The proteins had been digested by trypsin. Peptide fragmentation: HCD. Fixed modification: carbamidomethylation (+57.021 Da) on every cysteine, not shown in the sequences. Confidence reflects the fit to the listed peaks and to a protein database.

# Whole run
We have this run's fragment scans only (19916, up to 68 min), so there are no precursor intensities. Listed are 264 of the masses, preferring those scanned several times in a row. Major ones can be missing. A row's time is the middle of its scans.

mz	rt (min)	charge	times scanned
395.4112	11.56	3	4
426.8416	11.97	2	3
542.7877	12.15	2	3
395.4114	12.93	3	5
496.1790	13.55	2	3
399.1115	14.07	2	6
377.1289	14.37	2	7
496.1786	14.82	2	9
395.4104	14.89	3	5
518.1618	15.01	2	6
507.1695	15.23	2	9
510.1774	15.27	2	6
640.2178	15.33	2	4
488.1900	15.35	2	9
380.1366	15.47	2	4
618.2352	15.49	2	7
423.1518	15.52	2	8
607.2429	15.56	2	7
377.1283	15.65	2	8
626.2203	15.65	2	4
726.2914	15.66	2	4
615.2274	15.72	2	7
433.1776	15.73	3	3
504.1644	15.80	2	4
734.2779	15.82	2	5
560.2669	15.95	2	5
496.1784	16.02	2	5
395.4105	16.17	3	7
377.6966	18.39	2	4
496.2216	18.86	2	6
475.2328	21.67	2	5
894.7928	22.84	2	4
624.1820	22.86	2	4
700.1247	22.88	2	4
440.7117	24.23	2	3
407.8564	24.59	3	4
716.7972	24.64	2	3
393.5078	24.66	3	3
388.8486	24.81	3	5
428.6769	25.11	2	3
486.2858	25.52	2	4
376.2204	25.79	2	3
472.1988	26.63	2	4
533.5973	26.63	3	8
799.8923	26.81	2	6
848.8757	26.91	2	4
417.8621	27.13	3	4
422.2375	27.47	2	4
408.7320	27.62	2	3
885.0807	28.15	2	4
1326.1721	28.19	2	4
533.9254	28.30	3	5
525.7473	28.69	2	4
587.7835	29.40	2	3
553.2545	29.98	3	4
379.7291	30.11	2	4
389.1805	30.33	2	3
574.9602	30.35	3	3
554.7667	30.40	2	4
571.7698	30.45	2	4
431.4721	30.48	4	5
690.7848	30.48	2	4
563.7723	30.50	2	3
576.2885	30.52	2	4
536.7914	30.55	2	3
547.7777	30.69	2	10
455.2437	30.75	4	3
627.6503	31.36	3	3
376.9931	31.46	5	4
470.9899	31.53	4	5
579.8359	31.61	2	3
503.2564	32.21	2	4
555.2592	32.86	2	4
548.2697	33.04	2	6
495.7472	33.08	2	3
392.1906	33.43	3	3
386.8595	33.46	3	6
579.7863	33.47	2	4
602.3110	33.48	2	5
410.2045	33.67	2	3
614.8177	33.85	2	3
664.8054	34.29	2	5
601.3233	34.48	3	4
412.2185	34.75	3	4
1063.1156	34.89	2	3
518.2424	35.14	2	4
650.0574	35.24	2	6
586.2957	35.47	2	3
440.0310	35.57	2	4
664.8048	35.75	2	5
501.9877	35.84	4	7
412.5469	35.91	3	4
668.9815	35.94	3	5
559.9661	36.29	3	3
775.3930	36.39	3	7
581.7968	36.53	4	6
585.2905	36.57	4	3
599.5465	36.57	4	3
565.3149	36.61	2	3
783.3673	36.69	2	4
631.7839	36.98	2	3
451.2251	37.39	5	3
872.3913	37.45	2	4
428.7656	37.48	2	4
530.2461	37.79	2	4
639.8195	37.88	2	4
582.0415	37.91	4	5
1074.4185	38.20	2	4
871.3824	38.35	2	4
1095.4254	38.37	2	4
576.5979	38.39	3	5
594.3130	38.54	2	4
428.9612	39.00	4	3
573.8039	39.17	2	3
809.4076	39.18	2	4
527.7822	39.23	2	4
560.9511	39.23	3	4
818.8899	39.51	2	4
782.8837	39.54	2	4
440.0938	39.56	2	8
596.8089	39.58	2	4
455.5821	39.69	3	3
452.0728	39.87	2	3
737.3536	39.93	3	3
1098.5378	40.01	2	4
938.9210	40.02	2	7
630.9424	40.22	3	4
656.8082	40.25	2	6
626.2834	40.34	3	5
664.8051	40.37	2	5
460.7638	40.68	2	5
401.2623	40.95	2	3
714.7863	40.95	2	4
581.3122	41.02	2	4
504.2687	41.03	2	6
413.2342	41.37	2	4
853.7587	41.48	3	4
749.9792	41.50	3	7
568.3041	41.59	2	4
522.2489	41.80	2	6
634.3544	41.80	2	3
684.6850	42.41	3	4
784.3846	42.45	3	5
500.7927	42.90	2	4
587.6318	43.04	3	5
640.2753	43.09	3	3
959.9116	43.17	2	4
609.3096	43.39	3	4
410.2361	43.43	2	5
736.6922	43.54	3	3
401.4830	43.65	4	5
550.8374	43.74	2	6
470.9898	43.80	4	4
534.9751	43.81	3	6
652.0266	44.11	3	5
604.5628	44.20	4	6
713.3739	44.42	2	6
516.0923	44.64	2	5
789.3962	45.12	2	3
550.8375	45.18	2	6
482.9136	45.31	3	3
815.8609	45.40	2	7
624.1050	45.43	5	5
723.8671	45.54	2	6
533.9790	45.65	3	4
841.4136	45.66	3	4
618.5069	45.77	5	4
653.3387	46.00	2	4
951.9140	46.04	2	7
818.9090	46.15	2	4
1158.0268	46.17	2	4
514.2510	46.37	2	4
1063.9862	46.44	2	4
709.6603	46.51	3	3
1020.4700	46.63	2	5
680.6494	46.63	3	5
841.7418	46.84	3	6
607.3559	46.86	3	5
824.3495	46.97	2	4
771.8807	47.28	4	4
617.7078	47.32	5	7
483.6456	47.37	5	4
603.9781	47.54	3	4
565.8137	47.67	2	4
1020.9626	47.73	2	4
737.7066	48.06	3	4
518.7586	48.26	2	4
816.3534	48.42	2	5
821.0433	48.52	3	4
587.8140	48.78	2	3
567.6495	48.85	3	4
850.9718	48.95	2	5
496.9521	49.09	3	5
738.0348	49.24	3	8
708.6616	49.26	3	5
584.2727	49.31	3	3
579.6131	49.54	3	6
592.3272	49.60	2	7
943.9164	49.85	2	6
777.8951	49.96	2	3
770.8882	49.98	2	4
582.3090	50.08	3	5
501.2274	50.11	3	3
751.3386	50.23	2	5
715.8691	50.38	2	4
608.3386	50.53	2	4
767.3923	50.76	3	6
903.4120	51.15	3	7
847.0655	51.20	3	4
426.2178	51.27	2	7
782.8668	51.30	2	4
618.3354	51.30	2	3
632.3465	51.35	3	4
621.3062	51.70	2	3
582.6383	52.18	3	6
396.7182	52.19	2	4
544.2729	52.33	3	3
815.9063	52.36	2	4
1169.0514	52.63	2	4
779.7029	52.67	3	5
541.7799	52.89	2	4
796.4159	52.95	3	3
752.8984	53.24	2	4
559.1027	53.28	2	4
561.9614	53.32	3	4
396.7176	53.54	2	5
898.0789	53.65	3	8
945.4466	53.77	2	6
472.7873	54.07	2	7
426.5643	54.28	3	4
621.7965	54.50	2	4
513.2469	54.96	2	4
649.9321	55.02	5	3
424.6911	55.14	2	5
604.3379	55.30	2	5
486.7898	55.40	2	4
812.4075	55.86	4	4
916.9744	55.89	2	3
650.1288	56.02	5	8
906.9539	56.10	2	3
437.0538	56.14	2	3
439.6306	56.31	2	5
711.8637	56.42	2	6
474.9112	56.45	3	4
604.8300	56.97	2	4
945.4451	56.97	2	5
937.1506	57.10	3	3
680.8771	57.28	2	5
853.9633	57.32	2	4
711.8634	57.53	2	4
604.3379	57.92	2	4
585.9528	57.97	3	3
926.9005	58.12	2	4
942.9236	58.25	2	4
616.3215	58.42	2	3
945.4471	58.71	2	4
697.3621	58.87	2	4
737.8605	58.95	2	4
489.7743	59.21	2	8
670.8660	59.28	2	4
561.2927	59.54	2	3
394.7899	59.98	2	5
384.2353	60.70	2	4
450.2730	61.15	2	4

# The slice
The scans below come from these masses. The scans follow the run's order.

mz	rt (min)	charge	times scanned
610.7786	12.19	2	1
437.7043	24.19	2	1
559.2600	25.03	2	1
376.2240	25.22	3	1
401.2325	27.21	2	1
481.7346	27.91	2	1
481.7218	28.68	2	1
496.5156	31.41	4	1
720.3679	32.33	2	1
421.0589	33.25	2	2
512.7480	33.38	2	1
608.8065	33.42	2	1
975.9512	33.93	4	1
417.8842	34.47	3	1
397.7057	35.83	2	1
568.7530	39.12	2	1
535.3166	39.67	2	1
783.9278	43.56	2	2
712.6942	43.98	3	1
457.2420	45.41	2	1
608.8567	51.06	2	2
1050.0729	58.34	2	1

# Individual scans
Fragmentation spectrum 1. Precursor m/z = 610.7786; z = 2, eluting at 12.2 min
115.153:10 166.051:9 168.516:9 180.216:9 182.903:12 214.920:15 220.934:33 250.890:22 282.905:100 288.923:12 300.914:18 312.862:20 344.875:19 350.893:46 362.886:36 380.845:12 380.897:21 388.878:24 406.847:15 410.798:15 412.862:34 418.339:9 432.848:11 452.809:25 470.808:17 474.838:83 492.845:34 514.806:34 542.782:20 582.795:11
Interpretation: unidentified

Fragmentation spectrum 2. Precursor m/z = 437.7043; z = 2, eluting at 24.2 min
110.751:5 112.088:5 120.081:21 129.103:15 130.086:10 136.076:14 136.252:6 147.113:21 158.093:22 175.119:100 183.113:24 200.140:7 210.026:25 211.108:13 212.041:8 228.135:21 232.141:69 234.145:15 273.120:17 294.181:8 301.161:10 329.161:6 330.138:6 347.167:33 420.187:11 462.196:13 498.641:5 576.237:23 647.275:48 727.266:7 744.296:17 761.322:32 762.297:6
Interpretation: LNANDN(deam)GR (confidence 99%)
Matched peaks: 112.088 immonium R-17, 158.093 y1-17, 175.119 y1, 200.140 a2, 211.108 b2-17, 228.135 b2, 232.141 y2, 330.138 y3-17, 347.167 y3, 462.196 y4, 576.237 y5, 647.275 y6, 744.296 y7-17, 761.322 y7

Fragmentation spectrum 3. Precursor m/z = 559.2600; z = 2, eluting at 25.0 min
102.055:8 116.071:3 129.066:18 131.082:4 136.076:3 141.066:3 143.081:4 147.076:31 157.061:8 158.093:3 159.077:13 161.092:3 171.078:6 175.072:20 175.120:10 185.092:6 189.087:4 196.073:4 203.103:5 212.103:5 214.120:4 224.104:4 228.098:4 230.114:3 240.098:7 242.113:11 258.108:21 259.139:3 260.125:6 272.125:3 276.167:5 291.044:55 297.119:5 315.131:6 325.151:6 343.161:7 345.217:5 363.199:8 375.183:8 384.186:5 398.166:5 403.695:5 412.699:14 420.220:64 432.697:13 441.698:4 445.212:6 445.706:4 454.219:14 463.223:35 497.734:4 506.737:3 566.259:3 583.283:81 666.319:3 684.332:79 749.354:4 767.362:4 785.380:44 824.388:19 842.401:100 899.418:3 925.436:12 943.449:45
Interpretation: SSTGTTYGSTR (confidence 99%)
Matched peaks: 131.082 int(TG-28), 136.076 immonium Y, 141.066 int(TG-18), 147.076 a2, 157.061 b2-18, 158.093 y1-17, 159.077 int(TG), 161.092 int(ST-28), 171.078 int(ST-18), 175.072 b2, 175.120 y1, 185.092 int(TT-18), 189.087 int(ST), 203.103 int(TT), 242.113 int(TGT-18), 258.108 b3-18, 259.139 y2-17, 260.125 int(TGT), 276.167 y2, 315.131 b4-18, 363.199 y3, 384.186 y7-18^2, 412.699 y8-18^2, 420.220 y4, 463.223 y9-18^2, 506.737 y10-18^2, 566.259 y5-17, 583.283 y5, 666.319 y6-18, 684.332 y6, 767.362 y7-18, 785.380 y7, 824.388 y8-18, 842.401 y8, 925.436 y9-18, 943.449 y9

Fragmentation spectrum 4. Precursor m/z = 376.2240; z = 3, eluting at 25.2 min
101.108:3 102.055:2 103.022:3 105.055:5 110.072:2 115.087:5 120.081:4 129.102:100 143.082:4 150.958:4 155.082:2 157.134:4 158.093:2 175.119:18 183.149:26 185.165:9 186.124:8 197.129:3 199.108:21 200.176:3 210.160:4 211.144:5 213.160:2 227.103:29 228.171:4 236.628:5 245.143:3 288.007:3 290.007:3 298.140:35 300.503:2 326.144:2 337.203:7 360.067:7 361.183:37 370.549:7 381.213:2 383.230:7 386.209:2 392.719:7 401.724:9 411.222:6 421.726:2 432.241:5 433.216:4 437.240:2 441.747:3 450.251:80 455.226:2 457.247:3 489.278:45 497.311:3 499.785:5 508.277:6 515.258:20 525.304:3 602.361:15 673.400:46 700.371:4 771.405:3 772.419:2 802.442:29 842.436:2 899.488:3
Interpretation: KVPEAIKGER (confidence 99%)
Matched peaks: 101.108 a1, 102.055 immonium E, 158.093 y1-17, 175.119 y1, 186.124 int(KG), 197.129 int(VP), 199.108 int(PE-28), 200.176 a2, 210.160 b2-18, 211.144 b2-17, 227.103 int(PE), 228.171 b2, 236.628 y4-17^2, 245.143 y4^2, 298.140 int(PEA), 300.503 y8^3, 337.203 y6^2, 361.183 y3, 370.549 precursor-17^3, 392.719 y7-18^2, 401.724 y7^2, 411.222 int(PEAI), 437.240 b4-17, 450.251 y8^2, 489.278 y4, 497.311 a5, 499.785 y9^2, 508.277 b5-17, 525.304 b5, 602.361 y5, 673.400 y6, 802.442 y7, 899.488 y8

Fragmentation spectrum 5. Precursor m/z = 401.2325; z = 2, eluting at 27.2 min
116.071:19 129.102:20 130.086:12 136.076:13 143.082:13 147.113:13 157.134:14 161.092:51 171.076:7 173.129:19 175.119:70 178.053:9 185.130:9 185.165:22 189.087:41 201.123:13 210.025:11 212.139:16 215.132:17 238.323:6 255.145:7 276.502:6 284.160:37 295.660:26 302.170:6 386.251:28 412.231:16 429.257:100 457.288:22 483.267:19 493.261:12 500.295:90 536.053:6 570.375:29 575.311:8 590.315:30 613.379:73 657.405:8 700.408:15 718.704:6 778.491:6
Interpretation: TSLAPR(cit)R (confidence 90%)
Matched peaks: 157.134 int(LA-28), 161.092 a2, 171.076 b2-18, 173.129 int(SL-28), 175.119 y1, 185.130 int(LA), 189.087 b2, 201.123 int(SL), 255.145 int(PR(cit)), 284.160 b3-18, 302.170 b3, 412.231 y3-17, 429.257 y3, 483.267 y4-17, 500.295 y4, 613.379 y5, 700.408 y6

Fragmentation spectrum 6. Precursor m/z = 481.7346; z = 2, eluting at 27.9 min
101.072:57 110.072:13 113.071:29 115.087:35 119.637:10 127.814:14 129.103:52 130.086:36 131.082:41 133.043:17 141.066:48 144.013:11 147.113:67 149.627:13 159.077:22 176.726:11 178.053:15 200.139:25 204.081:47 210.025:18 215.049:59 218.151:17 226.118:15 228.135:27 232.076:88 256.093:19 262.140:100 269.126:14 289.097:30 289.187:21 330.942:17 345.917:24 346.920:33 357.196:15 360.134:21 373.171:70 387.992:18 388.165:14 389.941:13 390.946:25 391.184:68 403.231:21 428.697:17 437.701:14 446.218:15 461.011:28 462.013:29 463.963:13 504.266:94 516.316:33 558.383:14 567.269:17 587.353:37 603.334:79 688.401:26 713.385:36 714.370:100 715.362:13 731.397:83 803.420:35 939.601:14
Interpretation: ACQVIEDK (confidence 99%)
Matched peaks: 101.072 immonium Q, 129.103 y1-18, 130.086 y1-17, 133.043 immonium C(cam), 147.113 y1, 200.139 int(QV-28), 204.081 a2, 228.135 int(QV), 232.076 b2, 262.140 y2, 289.097 int(CQ), 357.196 y6-18^2, 360.134 b3, 373.171 y3-18, 388.165 int(CQV), 391.184 y3, 437.701 y7-17^2, 446.218 y7^2, 504.266 y4, 603.334 y5, 713.385 y6-18, 714.370 y6-17, 731.397 y6

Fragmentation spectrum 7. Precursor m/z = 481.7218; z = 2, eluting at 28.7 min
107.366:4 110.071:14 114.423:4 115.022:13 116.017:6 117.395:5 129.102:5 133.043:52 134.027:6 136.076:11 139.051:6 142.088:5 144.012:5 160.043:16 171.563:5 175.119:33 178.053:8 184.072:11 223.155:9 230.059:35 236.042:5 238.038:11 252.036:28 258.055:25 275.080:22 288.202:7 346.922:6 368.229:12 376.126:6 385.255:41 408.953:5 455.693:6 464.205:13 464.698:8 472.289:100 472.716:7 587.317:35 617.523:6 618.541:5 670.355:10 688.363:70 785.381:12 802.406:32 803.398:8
Interpretation: CNTDSPLR (confidence 99%)
Matched peaks: 133.043 a1, 175.119 y1, 258.055 b2-17, 275.080 b2, 288.202 y2, 368.229 y3-17, 376.126 b3, 385.255 y3, 472.289 y4, 472.716 precursor-18^2, 587.317 y5, 670.355 y6-18, 688.363 y6, 785.381 y7-17, 802.406 y7

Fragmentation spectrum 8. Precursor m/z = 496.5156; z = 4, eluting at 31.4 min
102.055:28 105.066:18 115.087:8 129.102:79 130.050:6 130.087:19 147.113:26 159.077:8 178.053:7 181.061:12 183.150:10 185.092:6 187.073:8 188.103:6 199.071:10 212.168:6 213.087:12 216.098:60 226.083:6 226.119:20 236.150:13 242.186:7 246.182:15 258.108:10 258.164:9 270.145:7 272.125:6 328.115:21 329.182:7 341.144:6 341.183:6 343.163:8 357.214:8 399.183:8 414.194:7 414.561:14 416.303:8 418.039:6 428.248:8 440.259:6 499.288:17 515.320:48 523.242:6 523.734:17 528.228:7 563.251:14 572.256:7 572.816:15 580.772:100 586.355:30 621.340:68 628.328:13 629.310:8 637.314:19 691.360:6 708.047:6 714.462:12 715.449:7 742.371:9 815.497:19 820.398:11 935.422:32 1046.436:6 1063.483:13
Interpretation: LKDAAENPDDVTKAPTAVK (confidence 99%)
Matched peaks: 102.055 immonium E, 129.102 y1-18, 130.087 y1-17, 147.113 y1, 242.186 b2, 246.182 y2, 258.108 int(DAA), 258.164 y5^2, 270.145 int(APT), 272.125 int(AAE), 328.115 int(PDD), 341.144 int(ENP), 341.183 int(APTA), 357.214 b3, 414.561 y12^3, 428.248 b4, 499.288 b5, 515.320 y5, 528.228 int(PDDVT), 572.816 y11^2, 586.355 y6, 621.340 y12^2, 628.328 b6, 714.462 y7, 742.371 b7, 815.497 y8
Apparently also in the isolation window: SQLPQDECDKLR/3 at m/z 496.91, with 216.098 b2, 329.182 b3, 691.360 y5, 820.398 y6, 935.422 y7, 1063.483 y8

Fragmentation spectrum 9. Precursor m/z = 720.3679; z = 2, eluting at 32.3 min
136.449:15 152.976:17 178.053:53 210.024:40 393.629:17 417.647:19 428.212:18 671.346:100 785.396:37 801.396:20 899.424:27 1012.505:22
Interpretation: INEALNNPPTSGGR (confidence 90%)
Matched peaks: 428.212 b4, 671.346 y7, 785.396 y8, 899.424 y9, 1012.505 y10

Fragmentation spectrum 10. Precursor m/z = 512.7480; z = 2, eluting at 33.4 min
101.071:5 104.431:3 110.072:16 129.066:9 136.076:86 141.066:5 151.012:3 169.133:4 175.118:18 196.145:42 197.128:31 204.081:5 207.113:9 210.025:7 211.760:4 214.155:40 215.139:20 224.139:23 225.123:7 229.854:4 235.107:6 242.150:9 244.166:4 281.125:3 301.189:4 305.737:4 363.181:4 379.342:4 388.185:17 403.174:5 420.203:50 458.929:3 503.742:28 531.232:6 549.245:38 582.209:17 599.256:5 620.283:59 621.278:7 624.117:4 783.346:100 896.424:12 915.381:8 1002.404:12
Interpretation: QLYAEGGMR (confidence 99%)
Matched peaks: 101.071 a1, 136.076 immonium Y, 175.118 y1, 207.113 int(YA-28), 214.155 a2, 224.139 b2-18, 225.123 b2-17, 235.107 int(YA), 242.150 b2, 363.181 y3, 388.185 b3-17, 403.174 y4-17, 420.203 y4, 503.742 precursor-18^2, 531.232 y5-18, 549.245 y5, 620.283 y6, 783.346 y7, 896.424 y8

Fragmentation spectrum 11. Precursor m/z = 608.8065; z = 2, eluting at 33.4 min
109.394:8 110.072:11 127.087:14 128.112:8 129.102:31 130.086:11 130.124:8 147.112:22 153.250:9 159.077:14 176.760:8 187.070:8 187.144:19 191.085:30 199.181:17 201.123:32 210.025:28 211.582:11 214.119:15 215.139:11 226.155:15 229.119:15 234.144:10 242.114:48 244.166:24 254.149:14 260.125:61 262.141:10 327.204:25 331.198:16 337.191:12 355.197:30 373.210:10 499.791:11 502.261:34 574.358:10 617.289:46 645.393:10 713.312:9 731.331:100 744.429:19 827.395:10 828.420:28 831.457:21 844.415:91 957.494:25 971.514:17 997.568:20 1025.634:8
Interpretation: unassigned

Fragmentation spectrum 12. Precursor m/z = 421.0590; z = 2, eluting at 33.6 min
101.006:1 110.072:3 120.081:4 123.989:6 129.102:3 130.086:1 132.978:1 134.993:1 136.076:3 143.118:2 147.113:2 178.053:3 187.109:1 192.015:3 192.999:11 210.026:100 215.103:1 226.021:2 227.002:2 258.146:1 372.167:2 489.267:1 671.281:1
Interpretation: unknown

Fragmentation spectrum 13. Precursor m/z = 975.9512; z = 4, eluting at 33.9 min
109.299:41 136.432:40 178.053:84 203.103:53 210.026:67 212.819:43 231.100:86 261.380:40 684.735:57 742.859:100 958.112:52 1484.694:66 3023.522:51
Interpretation: TESTETPAAAAPEKTPTEN(deam)GTTETPPEETPEKATEEK (confidence 60%); alternatively none of these (confidence 40%)
Matched peaks: 203.103 y3^2, 231.100 b2, 742.859 y13^2, 1484.694 y13

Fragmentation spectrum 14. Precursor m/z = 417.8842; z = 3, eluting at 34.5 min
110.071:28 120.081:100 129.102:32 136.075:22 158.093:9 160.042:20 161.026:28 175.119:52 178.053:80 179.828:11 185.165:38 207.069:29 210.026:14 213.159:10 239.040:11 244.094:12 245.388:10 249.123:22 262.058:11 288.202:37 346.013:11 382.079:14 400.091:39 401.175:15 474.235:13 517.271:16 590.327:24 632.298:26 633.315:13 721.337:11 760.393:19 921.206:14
Interpretation: no confident match

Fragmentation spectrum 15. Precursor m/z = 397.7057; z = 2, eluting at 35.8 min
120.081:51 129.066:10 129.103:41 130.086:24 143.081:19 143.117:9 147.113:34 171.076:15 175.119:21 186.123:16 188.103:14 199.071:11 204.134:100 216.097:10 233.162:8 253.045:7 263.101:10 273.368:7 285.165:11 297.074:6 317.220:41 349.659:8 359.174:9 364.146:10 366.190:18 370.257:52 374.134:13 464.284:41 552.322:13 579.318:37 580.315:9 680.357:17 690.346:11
Interpretation: NTDFLGK (confidence 99%)
Matched peaks: 120.081 immonium F, 129.103 y1-18, 130.086 y1-17, 147.113 y1, 186.123 y2-18, 188.103 a2, 199.071 b2-17, 204.134 y2, 216.097 b2, 263.101 int(DF), 317.220 y3, 464.284 y4, 579.318 y5, 680.357 y6

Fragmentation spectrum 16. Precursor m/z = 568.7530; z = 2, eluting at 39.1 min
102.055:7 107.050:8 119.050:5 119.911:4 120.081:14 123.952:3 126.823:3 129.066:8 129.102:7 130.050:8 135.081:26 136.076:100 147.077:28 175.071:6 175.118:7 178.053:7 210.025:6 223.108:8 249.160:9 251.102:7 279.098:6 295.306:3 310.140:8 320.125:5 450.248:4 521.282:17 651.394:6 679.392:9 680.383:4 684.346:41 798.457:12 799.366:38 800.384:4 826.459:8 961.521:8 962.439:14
Interpretation: SSYDYAQFR (confidence 99%)
Matched peaks: 120.081 immonium F, 136.076 immonium Y, 147.077 a2, 175.071 b2, 175.118 y1, 223.108 int(SY-28), 251.102 int(SY), 279.098 int(YD), 310.140 a3, 320.125 b3-18, 450.248 y3, 521.282 y4, 684.346 y5, 799.366 y6, 962.439 y7

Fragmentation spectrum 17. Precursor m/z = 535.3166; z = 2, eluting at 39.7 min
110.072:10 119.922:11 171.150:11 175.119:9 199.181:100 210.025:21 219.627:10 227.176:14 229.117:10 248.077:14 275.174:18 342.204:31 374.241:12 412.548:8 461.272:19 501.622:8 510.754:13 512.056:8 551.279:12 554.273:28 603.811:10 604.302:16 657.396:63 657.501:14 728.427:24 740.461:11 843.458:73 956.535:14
Interpretation: LLDAPVSVQK (confidence 99%)
Matched peaks: 199.181 a2, 227.176 b2, 229.117 int(LD), 275.174 y2, 342.204 b3, 374.241 y3, 461.272 y4, 657.396 y6, 728.427 y7, 843.458 y8, 956.535 y9

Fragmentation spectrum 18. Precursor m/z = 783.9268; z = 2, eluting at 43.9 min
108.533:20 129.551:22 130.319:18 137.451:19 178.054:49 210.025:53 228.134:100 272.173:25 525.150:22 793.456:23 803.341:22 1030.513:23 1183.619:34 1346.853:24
Interpretation: NLGVRDRTPQSAPR (confidence 60%); alternatively none of these (confidence 40%)
Matched peaks: 228.134 b2, 272.173 y2, 793.456 b7-18, 1183.619 y10

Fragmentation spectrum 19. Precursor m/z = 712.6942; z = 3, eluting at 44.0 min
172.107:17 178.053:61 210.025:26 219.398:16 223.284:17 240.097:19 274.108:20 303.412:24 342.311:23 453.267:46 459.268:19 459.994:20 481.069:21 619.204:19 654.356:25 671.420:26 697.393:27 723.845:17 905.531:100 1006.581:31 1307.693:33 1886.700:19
Interpretation: QAEQDSAVSDVTPHIVNIGR (confidence 90%)
Matched peaks: 172.107 a2, 453.267 y8^2, 459.268 y4, 654.356 y12^2, 671.420 y6, 905.531 y8, 1006.581 y9, 1307.693 y12

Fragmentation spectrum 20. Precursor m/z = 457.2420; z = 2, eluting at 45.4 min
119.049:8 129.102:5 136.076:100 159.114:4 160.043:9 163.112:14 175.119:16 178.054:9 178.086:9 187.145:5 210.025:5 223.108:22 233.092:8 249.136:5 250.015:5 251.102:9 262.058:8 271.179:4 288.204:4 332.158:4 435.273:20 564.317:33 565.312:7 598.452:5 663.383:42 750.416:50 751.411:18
Interpretation: YSVEFLR (confidence 99%)
Matched peaks: 136.076 immonium Y, 175.119 y1, 223.108 a2, 233.092 b2-18, 251.102 b2, 271.179 y2-17, 288.204 y2, 332.158 b3-18, 435.273 y3, 564.317 y4, 663.383 y5, 750.416 y6

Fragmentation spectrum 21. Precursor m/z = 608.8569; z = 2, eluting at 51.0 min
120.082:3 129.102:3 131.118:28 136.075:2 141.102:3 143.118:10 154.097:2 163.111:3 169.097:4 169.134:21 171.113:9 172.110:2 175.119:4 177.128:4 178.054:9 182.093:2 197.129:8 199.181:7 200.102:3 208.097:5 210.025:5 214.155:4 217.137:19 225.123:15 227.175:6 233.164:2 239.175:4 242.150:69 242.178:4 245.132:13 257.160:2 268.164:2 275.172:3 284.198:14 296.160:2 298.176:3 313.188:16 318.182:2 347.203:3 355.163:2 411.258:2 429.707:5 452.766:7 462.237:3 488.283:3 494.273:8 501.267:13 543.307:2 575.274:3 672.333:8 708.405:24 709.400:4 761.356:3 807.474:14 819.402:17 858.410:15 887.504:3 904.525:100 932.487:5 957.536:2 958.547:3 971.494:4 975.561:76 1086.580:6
Interpretation: LQAPVTLFTAR (confidence 99%)
Matched peaks: 120.082 immonium F, 141.102 int(AP-28), 169.097 int(AP), 169.134 int(PV-28), 175.119 y1, 197.129 int(PV), 200.102 int(QA), 214.155 a2, 225.123 b2-17, 242.150 b2, 268.164 int(APV), 296.160 b3-17, 298.176 int(PVT), 313.188 b3, 347.203 y3, 411.258 int(PVTL), 452.766 y8^2, 488.283 y9^2, 494.273 y4, 543.307 y10-18^2, 708.405 y6, 807.474 y7, 887.504 y8-17, 904.525 y8, 975.561 y9
Apparently also in the isolation window: GILLFGNPEQK/2 at m/z 608.34, with 171.113 b2, 275.172 y2, 284.198 b3, 501.267 y4, 672.333 y6, 819.402 y7, 932.487 y8

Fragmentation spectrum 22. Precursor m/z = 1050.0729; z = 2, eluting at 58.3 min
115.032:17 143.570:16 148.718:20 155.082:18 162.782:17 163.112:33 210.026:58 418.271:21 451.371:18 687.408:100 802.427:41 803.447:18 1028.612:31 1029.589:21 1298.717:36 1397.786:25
Interpretation: LYDGPGVVGNVLIDPTATIGK (confidence 90%)
Matched peaks: 155.082 int(GP), 418.271 y4, 687.408 y7, 802.427 y8, 1028.612 y10, 1298.717 y13, 1397.786 y14

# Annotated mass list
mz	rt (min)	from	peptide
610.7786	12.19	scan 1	no label
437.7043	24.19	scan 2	LNANDN(deam)GR
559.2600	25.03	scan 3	SSTGTTYGSTR
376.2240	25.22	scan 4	KVPEAIKGER
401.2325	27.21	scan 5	TSLAPR(cit)R
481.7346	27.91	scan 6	ACQVIEDK
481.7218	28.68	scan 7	CNTDSPLR
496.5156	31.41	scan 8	LKDAAENPDDVTKAPTAVK
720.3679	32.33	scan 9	INEALNNPPTSGGR
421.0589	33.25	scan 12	no label
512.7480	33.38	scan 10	QLYAEGGMR
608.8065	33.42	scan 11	no label
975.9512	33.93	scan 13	TESTETPAAAAPEKTPTEN(deam)GTTETPPEETPEKATEEK (uncertain)
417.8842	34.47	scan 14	no label
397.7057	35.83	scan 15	NTDFLGK
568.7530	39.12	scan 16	SSYDYAQFR
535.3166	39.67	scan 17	LLDAPVSVQK
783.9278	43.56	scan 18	NLGVRDRTPQSAPR (uncertain)
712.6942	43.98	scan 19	QAEQDSAVSDVTPHIVNIGR
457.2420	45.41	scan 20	YSVEFLR
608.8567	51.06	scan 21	LQAPVTLFTAR
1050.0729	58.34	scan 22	LYDGPGVVGNVLIDPTATIGK